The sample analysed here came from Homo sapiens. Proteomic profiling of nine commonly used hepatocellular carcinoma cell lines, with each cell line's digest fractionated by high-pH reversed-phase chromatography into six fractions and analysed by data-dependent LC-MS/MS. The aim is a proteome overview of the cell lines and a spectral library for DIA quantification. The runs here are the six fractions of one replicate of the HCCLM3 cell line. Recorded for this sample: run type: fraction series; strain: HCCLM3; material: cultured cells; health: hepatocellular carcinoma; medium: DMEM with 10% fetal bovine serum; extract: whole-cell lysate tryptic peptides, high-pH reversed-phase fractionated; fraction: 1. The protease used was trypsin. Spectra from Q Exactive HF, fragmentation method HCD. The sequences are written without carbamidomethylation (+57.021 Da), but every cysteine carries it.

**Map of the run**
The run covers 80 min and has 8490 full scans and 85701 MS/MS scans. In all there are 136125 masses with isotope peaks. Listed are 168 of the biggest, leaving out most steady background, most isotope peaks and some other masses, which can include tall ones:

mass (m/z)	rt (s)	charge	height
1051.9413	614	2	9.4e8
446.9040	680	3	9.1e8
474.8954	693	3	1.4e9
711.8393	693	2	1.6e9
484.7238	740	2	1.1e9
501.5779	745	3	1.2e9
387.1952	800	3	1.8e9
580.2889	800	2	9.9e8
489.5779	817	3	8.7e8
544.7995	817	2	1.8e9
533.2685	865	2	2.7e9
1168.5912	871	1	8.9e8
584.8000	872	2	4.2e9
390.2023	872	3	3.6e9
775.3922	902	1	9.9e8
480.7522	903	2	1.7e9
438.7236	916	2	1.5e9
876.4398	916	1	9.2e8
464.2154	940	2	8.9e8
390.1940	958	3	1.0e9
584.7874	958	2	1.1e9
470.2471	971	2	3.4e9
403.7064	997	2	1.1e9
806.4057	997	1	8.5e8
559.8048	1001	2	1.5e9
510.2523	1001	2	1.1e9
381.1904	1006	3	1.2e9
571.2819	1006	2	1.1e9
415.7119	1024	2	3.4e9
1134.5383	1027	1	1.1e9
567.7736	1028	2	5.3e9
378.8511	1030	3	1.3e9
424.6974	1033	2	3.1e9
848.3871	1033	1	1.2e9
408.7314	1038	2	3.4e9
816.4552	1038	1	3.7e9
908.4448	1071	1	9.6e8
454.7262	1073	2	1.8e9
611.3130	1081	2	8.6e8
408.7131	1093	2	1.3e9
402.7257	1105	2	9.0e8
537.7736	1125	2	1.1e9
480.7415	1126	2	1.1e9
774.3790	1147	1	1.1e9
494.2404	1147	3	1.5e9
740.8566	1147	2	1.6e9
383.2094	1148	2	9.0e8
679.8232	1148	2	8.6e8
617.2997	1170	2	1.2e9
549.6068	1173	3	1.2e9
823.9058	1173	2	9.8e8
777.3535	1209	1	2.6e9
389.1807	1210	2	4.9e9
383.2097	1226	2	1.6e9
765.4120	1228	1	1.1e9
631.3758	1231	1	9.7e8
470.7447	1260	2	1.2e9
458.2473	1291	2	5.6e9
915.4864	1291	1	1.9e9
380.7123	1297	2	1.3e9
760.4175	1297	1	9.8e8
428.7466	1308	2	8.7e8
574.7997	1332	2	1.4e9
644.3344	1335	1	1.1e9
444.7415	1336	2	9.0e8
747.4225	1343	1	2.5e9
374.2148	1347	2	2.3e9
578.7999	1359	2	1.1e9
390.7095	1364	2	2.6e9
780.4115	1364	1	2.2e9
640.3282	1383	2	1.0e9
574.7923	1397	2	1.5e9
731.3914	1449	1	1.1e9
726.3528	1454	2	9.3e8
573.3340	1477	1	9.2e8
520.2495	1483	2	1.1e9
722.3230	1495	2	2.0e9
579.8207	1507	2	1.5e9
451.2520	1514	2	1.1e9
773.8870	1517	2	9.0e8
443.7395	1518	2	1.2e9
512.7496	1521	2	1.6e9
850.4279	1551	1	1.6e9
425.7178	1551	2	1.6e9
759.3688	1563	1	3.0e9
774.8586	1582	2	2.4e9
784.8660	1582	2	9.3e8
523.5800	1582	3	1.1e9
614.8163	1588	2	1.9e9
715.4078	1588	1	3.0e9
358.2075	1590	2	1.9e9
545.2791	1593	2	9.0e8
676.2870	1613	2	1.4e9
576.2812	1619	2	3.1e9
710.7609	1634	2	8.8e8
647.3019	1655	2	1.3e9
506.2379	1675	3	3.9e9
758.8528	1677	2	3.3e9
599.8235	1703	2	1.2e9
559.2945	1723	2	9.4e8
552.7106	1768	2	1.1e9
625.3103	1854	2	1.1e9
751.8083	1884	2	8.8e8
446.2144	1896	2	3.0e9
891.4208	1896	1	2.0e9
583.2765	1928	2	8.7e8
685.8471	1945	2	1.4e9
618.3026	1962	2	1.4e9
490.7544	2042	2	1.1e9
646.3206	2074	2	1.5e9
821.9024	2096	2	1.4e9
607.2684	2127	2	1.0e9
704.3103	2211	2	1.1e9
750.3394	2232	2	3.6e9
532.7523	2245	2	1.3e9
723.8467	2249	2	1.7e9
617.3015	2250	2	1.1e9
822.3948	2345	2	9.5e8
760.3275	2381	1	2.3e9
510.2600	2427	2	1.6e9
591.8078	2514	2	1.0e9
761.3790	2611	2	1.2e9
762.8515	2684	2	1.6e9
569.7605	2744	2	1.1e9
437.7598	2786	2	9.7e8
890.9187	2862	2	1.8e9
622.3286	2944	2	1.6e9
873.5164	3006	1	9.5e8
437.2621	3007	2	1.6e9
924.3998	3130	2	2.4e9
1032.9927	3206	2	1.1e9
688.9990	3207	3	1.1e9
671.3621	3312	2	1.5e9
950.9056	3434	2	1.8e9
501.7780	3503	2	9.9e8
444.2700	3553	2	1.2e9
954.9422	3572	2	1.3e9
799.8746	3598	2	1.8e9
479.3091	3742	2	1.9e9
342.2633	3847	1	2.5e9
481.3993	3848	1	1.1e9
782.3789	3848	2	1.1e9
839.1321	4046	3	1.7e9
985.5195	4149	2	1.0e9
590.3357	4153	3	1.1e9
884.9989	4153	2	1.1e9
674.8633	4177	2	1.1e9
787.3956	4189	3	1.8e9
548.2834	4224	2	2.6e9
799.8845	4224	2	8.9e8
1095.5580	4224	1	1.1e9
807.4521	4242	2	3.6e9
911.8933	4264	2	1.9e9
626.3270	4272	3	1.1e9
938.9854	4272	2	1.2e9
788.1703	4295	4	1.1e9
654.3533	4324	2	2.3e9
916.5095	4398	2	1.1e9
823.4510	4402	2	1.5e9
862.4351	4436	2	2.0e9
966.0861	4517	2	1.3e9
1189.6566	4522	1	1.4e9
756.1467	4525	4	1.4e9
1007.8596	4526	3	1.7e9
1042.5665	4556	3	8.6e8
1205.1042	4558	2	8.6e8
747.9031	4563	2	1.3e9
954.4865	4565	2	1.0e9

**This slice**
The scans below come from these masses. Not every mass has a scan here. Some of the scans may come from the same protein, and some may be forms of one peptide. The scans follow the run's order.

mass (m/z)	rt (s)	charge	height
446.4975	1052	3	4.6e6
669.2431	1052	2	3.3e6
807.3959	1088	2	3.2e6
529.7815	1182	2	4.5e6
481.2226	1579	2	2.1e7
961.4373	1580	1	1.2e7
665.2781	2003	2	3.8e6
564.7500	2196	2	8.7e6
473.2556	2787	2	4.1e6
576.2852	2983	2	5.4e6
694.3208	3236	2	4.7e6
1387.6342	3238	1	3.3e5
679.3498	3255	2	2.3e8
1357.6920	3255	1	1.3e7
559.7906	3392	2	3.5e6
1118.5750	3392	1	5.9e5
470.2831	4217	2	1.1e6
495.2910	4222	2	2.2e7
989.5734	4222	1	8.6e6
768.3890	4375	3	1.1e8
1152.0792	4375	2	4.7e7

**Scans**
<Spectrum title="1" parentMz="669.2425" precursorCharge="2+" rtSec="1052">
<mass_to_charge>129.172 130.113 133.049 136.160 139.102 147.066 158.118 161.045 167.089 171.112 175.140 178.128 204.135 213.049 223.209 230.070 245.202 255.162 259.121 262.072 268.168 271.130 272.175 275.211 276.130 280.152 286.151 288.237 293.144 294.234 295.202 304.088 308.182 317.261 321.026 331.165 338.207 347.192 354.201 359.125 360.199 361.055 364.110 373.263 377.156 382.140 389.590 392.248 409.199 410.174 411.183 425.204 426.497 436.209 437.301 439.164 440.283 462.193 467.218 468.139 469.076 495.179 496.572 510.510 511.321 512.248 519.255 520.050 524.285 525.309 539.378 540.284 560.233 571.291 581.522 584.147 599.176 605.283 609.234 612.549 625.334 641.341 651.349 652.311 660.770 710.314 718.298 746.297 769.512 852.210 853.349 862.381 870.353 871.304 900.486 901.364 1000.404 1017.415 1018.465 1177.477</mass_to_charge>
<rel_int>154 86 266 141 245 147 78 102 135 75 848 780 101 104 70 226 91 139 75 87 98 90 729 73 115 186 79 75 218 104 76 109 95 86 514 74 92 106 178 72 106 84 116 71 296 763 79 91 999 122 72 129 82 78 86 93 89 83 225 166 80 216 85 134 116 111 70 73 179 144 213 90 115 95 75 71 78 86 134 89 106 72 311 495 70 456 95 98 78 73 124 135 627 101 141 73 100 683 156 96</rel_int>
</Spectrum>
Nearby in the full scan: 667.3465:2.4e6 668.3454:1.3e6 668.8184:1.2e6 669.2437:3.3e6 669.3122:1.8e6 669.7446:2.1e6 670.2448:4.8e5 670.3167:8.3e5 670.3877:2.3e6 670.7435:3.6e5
Ranking:
* CCFCGEDHPR, 99%
Source protein: Nuclear receptor subfamily 0 group B member 1 (NR0B1, P51843)
Assigned peaks:
272.175: y2
468.139: b3
710.314: y6
853.349: y7-NH3
870.353: y7
1000.404: y8-NH3
1017.415: y8
1177.477: y9

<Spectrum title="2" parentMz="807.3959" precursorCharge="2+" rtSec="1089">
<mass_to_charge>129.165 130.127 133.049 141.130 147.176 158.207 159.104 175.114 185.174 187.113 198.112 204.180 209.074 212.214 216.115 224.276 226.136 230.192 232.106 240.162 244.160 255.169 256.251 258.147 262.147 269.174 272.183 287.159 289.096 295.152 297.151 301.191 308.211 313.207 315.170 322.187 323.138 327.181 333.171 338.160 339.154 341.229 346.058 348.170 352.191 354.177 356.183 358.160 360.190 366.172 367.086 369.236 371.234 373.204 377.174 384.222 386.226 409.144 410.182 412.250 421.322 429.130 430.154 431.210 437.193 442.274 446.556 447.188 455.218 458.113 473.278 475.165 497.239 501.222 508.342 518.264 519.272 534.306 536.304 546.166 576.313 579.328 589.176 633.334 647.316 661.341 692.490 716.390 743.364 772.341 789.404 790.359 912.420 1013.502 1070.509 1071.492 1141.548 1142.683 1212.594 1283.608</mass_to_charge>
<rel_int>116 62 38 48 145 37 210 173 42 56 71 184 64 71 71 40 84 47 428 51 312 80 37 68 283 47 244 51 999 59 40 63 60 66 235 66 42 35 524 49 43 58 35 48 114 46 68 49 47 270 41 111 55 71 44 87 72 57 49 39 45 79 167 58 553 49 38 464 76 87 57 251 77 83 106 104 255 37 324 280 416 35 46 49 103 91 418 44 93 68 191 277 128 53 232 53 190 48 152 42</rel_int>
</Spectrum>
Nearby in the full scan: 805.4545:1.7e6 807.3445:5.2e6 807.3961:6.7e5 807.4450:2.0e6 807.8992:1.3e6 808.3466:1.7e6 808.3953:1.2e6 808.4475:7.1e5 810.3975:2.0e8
Ranking:
* AGTTAAAGTGGATEQPPR, 90%
Source protein: U4/U6.U5 tri-snRNP-associated protein 1 (SART1, O43290)
Assigned peaks:
175.114: y1
352.191: y3-NH3
369.236: y3
455.218: b6-H2O
633.334: y14-H2O^2
743.364: y16^2
912.420: y9
1013.502: y10
1070.509: y11
1141.548: y12
1212.594: y13
1283.608: y14

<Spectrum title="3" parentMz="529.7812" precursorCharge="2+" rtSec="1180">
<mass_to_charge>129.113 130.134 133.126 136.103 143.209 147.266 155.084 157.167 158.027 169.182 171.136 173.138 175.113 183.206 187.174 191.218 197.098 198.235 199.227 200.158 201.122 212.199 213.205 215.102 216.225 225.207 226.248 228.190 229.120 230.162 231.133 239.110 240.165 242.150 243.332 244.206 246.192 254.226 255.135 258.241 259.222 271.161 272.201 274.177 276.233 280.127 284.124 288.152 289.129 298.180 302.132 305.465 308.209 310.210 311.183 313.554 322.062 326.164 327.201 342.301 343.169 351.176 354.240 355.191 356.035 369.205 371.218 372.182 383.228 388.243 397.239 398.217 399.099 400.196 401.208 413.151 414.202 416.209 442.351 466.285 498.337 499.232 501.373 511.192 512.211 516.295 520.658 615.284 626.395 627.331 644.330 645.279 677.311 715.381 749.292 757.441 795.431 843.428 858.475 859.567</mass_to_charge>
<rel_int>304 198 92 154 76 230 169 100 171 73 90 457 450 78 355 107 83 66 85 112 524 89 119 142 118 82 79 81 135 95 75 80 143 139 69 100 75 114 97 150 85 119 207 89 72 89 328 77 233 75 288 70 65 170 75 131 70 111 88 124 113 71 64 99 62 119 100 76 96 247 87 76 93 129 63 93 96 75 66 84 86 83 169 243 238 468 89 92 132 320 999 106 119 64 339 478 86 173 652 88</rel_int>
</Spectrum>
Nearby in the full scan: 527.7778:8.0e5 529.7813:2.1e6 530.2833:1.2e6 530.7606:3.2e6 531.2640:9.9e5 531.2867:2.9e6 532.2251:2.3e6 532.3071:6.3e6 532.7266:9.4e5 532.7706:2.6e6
Ranking:
* AETLQQVNR, 99%
Source protein: Pseudouridylate synthase 1 homolog (PUS1, Q9Y606)
Assigned peaks:
129.113: R immonium
175.113: y1
284.124: b3-H2O
302.132: b3
371.218: y3-NH3
388.243: y3
516.295: y4
627.331: y5-NH3
644.330: y5
757.441: y6
858.475: y7

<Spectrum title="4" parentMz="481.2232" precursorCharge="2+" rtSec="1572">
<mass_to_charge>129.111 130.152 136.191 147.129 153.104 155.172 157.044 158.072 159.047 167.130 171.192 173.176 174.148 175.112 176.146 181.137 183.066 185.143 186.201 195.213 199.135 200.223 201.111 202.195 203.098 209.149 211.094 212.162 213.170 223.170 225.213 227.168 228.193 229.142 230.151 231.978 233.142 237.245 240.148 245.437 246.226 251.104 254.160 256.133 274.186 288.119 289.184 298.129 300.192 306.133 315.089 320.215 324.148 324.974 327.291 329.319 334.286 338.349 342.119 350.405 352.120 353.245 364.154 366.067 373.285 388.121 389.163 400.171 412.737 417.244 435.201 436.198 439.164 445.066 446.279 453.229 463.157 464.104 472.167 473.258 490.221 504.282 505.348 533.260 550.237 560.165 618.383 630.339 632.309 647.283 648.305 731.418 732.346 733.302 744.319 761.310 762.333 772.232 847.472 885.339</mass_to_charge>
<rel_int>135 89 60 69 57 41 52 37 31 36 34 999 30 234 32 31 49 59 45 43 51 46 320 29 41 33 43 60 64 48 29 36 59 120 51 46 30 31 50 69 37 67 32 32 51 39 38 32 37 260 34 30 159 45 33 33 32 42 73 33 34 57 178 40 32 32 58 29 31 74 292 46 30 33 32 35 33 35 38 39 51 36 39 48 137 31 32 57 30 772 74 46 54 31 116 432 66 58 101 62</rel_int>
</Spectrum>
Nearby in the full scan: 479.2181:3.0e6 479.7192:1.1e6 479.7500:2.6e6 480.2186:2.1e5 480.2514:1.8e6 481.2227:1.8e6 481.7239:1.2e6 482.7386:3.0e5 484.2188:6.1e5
Ranking:
* SLNPDEMR, 98%
Source protein: Importin subunit alpha-5 (KPNA1, P52294)
Assigned peaks:
129.111: R immonium
298.129: b3-NH3
324.148: y5^2
435.201: y3
436.198: y3 13C
550.237: y4
647.283: y5
744.319: y6-NH3
761.310: y6

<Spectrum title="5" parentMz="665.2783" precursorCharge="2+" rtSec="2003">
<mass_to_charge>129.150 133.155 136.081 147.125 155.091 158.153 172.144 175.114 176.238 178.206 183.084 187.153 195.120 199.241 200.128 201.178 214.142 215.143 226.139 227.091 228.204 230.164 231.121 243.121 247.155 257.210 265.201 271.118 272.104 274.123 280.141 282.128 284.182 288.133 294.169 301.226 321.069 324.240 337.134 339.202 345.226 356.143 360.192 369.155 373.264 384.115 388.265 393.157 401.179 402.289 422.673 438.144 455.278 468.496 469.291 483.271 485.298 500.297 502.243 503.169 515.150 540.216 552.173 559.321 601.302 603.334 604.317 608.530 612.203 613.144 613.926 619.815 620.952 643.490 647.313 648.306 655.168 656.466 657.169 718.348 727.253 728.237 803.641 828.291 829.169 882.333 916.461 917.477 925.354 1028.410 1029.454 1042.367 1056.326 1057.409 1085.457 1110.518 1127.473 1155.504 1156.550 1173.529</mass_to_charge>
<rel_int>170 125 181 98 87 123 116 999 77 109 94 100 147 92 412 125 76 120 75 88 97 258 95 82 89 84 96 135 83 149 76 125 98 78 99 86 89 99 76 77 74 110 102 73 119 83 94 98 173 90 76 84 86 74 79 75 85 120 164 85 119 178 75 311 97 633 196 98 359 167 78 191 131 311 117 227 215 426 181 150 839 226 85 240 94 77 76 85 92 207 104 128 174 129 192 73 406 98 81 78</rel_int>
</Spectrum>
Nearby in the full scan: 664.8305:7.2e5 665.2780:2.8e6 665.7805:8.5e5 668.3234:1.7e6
Ranking:
* NLCSDDTPMVR + a sodium ion in place of a proton (+21.982 Da) (site open), 90%
Source protein: Serine/threonine-protein phosphatase 2A 65 kDa regulatory subunit A alpha isoform (PPP2R1A, P30153)
Assigned peaks:
175.114: y1
603.334: y5
612.203: b5
718.348: y6
727.253: b6
828.291: b7
925.354: b8

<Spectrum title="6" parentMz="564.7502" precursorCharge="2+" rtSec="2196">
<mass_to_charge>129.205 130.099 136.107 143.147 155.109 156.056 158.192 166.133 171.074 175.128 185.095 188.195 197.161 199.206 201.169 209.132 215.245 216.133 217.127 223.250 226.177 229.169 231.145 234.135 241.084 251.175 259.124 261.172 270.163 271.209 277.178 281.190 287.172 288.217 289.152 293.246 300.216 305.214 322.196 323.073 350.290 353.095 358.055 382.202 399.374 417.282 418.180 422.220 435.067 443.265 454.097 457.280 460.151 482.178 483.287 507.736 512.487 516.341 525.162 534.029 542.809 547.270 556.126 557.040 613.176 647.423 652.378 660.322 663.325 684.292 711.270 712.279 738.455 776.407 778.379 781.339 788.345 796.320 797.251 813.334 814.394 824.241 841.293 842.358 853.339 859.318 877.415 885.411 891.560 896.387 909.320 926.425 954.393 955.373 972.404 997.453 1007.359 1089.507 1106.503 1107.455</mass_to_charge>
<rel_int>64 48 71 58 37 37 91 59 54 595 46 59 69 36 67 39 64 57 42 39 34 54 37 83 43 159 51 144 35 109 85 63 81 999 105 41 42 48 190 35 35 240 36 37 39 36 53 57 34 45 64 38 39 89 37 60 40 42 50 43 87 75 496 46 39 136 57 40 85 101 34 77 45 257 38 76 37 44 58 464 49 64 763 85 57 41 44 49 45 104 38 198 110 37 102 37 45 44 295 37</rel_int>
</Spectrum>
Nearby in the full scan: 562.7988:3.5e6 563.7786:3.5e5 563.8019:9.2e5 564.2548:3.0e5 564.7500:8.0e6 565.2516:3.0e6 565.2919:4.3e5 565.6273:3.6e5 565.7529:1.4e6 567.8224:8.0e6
Ranking:
* NTDEMVELR, carrying a sodium ion in place of a proton (+21.982 Da) at an undetermined site, 90%
Source protein: Heterogeneous nuclear ribonucleoprotein K (HNRNPK, P61978)
Assigned peaks:
288.217: y2
353.095: b3
507.736: y8^2
613.176: b5
712.279: b6
776.407: y6
841.293: b7
896.387: y7-NH3
954.393: b8
997.453: y8-NH3

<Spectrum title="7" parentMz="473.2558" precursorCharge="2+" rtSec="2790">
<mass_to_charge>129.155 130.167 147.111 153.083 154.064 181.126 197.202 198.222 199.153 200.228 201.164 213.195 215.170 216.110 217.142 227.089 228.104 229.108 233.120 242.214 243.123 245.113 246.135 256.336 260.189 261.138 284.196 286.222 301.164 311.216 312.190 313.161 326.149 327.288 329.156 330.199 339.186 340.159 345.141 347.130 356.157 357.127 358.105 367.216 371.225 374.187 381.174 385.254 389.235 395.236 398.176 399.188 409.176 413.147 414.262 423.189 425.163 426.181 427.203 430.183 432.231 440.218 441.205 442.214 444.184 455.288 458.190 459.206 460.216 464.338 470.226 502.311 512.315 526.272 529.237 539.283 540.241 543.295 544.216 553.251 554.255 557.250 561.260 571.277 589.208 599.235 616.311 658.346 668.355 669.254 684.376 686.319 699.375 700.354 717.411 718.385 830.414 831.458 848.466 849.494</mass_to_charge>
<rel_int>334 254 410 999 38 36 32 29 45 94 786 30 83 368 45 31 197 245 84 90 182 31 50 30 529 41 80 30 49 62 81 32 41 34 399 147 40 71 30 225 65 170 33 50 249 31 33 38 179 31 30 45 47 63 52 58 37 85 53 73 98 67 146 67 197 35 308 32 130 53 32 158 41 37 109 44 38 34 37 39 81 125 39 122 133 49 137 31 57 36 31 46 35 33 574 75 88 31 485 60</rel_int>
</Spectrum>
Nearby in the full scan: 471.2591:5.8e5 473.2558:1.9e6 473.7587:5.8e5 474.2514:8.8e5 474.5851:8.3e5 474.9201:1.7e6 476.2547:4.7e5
Ranking:
* PMTNLELK, 99%
Source protein: Cysteine and histidine-rich domain-containing protein 1 (CHORDC1, Q9UHD1)
Assigned peaks:
147.111: y1
229.108: b2
260.189: y2
347.130: MTN internal
371.225: y3-H2O
389.235: y3
426.181: b4-H2O
444.184: b4
460.216: MTNL internal
502.311: y4
539.283: b5-H2O
540.241: b5-NH3
557.250: b5
686.319: b6
699.375: y6-H2O
700.354: y6-NH3
717.411: y6
830.414: y7-H2O
831.458: y7-NH3
848.466: y7

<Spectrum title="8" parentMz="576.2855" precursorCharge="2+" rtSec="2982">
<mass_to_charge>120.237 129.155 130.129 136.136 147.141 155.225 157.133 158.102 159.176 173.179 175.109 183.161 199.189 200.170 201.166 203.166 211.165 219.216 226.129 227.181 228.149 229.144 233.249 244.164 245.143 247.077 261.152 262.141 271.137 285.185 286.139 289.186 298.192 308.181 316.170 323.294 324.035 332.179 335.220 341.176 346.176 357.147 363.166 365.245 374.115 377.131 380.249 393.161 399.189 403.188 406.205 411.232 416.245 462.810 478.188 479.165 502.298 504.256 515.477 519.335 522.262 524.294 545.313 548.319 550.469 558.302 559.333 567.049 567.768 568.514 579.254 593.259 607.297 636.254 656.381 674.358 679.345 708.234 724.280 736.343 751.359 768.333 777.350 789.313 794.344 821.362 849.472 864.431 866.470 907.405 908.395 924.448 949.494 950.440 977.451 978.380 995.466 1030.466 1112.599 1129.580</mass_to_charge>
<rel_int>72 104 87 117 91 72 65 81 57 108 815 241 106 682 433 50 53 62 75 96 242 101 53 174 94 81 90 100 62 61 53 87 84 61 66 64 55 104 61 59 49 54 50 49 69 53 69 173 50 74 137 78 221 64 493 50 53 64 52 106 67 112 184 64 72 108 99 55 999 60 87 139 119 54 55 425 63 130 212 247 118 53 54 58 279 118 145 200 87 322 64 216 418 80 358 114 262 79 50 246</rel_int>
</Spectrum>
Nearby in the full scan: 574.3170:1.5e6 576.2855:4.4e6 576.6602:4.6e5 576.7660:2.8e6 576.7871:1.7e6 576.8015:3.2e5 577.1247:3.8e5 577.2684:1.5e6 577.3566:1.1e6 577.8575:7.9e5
Ranking:
* NLLDEELQR and a sodium ion in place of a proton (+21.982 Da), position not fixed by the fragments, 90%
Source protein: Plectin (PLEC, Q15149)
Assigned peaks:
545.313: y4
567.768: precursor-NH3^2
674.358: y5
794.344: y6-NH3
907.405: y7-NH3
908.395: y7-NH3 13C
924.448: y7
977.451: b8

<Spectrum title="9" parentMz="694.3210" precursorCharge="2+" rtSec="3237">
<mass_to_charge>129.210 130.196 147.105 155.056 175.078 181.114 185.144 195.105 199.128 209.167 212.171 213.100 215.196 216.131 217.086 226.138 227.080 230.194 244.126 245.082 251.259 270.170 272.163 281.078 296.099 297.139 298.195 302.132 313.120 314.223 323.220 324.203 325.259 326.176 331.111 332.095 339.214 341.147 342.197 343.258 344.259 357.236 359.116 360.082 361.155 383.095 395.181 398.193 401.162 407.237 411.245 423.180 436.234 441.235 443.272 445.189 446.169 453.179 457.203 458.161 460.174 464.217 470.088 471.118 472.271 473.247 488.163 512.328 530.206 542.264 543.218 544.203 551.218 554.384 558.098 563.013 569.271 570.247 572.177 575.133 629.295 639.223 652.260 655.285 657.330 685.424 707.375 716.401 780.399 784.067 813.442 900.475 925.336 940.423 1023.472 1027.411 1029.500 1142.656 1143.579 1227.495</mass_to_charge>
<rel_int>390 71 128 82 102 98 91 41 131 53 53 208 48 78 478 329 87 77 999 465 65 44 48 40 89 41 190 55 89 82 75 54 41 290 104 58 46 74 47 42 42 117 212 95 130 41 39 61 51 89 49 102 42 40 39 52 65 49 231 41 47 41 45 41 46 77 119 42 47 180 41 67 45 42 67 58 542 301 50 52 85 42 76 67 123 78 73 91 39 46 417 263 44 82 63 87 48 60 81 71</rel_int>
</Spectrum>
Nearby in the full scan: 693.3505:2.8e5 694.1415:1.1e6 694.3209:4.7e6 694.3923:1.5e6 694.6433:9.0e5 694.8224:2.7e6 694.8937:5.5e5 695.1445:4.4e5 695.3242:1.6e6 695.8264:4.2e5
Ranking:
* DENESPFPDIPK, 99%
Source protein: Protein mono-ADP-ribosyltransferase PARP4 (PARP4, Q9UKK3)
Assigned peaks:
217.086: a2
245.082: b2
331.111: a3
357.236: y3
359.116: b3
407.237: y7^2
457.203: PFPD internal
471.118: b4-NH3
472.271: y4
488.163: b4
716.401: y6
813.442: y7
900.475: y8
1029.500: y9
1143.579: y10

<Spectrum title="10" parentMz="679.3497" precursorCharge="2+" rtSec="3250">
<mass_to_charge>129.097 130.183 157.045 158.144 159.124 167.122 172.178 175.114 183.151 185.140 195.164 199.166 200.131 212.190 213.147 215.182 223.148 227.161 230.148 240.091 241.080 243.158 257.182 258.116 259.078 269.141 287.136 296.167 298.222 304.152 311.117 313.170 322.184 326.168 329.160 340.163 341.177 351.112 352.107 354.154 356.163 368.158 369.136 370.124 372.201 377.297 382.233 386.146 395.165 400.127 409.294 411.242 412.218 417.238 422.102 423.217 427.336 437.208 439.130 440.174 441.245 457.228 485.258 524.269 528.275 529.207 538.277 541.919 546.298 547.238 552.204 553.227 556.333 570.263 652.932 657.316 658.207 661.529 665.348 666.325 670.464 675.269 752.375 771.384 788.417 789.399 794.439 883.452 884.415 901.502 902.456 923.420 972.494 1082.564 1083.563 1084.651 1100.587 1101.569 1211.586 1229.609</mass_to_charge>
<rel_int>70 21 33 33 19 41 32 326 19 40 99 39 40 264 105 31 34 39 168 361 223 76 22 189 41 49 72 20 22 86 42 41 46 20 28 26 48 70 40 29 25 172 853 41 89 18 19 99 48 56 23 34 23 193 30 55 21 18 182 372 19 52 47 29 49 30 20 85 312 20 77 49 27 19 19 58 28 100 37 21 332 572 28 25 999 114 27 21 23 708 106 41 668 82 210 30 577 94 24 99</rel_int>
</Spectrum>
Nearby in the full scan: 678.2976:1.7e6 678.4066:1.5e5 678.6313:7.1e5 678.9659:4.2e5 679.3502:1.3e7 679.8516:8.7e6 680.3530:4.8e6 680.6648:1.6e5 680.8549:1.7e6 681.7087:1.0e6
Ranking:
* QEQALLEEIER, 99%
Source protein: Plectin (PLEC, Q15149)
Assigned peaks:
175.114: y1
240.091: b2-H2O
241.080: b2-NH3
258.116: b2
287.136: y2-NH3
304.152: y2
329.160: y5-H2O^2
368.158: b3-H2O
369.136: b3-NH3
417.238: y3
440.174: b4-NH3
485.258: LLEE internal
528.275: y4-H2O
546.298: y4
570.263: b5
657.316: y5-H2O
665.348: b6-H2O
666.325: b6-NH3
771.384: y6-NH3
788.417: y6
883.452: y7-H2O
901.502: y7
923.420: b8-H2O
972.494: y8
1082.564: y9-H2O
1083.563: y9-NH3
1100.587: y9
1211.586: y10-H2O
1229.609: y10

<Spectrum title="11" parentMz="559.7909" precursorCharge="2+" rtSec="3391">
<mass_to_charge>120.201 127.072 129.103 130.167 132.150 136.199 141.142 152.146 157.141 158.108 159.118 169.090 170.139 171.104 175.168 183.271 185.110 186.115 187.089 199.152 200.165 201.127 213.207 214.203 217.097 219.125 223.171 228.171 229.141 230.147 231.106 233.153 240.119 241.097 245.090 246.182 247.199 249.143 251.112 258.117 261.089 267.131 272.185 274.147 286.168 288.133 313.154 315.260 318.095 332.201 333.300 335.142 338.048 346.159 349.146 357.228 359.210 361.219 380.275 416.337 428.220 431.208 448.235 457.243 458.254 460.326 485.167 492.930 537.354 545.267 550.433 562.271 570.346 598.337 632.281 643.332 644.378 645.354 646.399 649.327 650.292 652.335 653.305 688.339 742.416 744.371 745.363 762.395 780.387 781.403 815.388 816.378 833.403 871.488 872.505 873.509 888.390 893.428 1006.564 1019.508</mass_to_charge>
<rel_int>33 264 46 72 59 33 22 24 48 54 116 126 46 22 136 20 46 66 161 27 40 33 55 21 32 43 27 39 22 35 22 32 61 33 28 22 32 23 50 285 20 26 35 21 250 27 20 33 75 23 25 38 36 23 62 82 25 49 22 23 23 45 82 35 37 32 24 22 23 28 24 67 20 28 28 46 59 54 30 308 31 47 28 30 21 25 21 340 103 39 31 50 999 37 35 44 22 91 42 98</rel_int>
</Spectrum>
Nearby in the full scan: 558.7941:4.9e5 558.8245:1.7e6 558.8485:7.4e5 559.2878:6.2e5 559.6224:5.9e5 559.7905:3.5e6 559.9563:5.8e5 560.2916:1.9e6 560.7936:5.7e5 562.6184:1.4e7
Ranking:
* VWALSNLCR, 99%
Source protein: Importin subunit alpha-5 (KPNA1, P52294) (or a close relative)
Assigned peaks:
335.142: y2
431.208: y3-NH3
448.235: y3
545.267: y4-NH3
562.271: y4
632.281: y5-NH3
649.327: y5
744.371: y6-H2O
745.363: y6-NH3
762.395: y6
815.388: y7-H2O
816.378: y7-NH3
833.403: y7
1019.508: y8

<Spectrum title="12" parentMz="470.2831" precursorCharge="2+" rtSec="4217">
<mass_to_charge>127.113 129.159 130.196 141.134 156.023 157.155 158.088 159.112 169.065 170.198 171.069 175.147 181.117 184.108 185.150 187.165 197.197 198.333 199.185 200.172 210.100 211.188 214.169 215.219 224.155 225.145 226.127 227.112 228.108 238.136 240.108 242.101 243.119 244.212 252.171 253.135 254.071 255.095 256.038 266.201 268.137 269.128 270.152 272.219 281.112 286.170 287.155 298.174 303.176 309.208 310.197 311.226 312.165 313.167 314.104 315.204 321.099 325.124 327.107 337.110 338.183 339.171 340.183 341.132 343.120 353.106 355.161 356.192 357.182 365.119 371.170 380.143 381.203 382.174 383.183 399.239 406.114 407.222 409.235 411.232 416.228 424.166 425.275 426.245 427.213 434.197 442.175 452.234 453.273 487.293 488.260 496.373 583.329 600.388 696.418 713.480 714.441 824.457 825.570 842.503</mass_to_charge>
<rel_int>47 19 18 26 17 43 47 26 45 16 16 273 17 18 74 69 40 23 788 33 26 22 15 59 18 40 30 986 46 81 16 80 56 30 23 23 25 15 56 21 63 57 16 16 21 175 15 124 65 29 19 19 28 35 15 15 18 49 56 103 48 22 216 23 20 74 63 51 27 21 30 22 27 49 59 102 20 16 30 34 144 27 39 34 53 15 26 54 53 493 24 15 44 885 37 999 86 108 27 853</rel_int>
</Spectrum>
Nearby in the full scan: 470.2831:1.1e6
Ranking:
* PEILALQR, 98%
Source protein: E3 ubiquitin-protein ligase RNF213 (RNF213, Q63HN8)
Assigned peaks:
158.088: y1-NH3
227.112: b2
303.176: y2
340.183: b3
399.239: y3-NH3
425.275: a4
453.273: b4
487.293: y4
600.388: y5
696.418: y6-NH3
713.480: y6
842.503: y7

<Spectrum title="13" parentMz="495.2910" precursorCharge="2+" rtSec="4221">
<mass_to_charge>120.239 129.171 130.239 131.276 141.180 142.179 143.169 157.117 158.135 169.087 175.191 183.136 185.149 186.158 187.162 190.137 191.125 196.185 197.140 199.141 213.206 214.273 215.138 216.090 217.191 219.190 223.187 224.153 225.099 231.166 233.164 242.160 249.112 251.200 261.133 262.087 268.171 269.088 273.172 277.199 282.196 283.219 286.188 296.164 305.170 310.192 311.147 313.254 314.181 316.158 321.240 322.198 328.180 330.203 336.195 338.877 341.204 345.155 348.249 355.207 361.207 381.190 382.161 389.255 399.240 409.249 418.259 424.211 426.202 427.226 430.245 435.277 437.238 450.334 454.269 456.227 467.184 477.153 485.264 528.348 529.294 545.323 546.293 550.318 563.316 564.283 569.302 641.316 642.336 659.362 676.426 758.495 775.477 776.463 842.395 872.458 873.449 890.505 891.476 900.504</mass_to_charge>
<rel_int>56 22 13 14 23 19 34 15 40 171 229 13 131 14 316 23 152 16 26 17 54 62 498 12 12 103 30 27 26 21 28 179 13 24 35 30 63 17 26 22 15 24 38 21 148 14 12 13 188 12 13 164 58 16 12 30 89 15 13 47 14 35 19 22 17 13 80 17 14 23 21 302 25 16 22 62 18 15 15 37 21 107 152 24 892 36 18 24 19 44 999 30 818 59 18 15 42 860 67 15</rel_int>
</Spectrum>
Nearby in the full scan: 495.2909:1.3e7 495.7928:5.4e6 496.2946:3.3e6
Ranking:
* VDVLQIFR, 99%
Source protein: Protein mono-ADP-ribosyltransferase PARP4 (PARP4, Q9UKK3)
Assigned peaks:
286.188: a3
296.164: b3-H2O
305.170: y2-NH3
314.181: b3
322.198: y2
330.203: y5-NH3^2
409.249: b4-H2O
418.259: y3-NH3
435.277: y3
437.238: y7-NH3^2
545.323: y4-H2O
546.293: y4-NH3
563.316: y4
659.362: y5-NH3
676.426: y5
758.495: y6-NH3
775.477: y6
873.449: y7-NH3
890.505: y7

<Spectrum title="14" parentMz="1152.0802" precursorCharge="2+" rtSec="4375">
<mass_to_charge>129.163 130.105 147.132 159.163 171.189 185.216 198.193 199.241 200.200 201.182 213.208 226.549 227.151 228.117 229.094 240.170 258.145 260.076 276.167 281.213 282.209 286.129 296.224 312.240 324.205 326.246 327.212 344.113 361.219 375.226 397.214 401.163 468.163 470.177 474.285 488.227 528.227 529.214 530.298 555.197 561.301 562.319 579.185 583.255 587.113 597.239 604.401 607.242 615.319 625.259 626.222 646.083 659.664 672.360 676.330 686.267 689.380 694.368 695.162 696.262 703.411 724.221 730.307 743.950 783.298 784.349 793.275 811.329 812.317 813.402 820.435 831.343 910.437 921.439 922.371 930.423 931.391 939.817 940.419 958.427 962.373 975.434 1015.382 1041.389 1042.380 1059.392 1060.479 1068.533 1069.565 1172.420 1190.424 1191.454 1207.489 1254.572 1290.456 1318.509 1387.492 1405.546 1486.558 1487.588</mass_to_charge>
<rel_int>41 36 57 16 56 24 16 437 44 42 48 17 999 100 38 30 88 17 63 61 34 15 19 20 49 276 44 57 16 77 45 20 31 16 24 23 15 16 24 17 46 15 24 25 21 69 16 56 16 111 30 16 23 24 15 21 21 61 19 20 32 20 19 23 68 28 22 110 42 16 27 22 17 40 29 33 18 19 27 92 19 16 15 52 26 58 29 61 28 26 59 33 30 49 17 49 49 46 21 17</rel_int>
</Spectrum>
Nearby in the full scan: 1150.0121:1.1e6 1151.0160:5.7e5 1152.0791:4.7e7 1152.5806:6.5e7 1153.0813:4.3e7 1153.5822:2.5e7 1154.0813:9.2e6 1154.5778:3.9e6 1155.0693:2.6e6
Ranking:
* LLVVPMDGSHWFTMQSVVEK, 90%
Source protein: UDP-glucuronosyltransferase 1A10 (UGT1A10, Q9HAW8) (or a close relative)
Assigned peaks:
258.145: y2-H2O
326.246: b3
375.226: y3
474.285: y4
561.301: y5
672.360: y6-NH3
689.380: y6
820.435: y7
921.439: y8
931.391: y16-NH3^2
1068.533: y9
1254.572: y10

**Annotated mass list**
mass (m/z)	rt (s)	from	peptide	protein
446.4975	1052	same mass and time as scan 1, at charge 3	CCFCGEDHPR	NR0B1
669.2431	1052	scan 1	CCFCGEDHPR	NR0B1
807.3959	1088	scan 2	AGTTAAAGTGGATEQPPR	SART1
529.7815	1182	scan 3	AETLQQVNR	PUS1
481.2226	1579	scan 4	SLNPDEMR	KPNA1
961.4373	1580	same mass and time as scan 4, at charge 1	SLNPDEMR	KPNA1
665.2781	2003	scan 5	NLCSDDTPMVR, carrying a sodium ion in place of a proton (+21.982 Da) at an undetermined site	PPP2R1A
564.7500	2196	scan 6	NTDEMVELR plus a sodium ion in place of a proton (+21.982 Da), site not determined	HNRNPK
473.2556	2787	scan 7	PMTNLELK	CHORDC1
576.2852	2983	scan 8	NLLDEELQR and a sodium ion in place of a proton (+21.982 Da), position not fixed by the fragments	PLEC
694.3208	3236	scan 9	DENESPFPDIPK	PARP4
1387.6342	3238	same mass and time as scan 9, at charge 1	DENESPFPDIPK	PARP4
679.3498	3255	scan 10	QEQALLEEIER	PLEC
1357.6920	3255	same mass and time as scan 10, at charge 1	QEQALLEEIER	PLEC
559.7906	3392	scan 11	VWALSNLCR	KPNA1 (or a close relative)
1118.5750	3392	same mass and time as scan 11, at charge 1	VWALSNLCR	KPNA1 (or a close relative)
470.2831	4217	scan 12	PEILALQR	RNF213
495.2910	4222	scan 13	VDVLQIFR	PARP4
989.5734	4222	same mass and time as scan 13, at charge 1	VDVLQIFR	PARP4
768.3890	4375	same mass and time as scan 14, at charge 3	LLVVPMDGSHWFTMQSVVEK	UGT1A10 (or a close relative)
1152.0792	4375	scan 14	LLVVPMDGSHWFTMQSVVEK	UGT1A10 (or a close relative)

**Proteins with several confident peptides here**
- Scans 4 and 11: 2 peptides of Importin subunit alpha-5 (KPNA1, P52294). These scans cover residues 18-25 and 233-241 of its 538 residues. 1 of the peptides could also come from a close relative.
- Scans 8 and 10: 2 peptides of Plectin (PLEC, Q15149). These scans cover residues 1387-1397 and 2340-2348 of its 4684 residues.
- Scans 9 and 13: 2 peptides of Protein mono-ADP-ribosyltransferase PARP4 (PARP4, Q9UKK3). These scans cover residues 409-416 and 1182-1193 of its 1724 residues.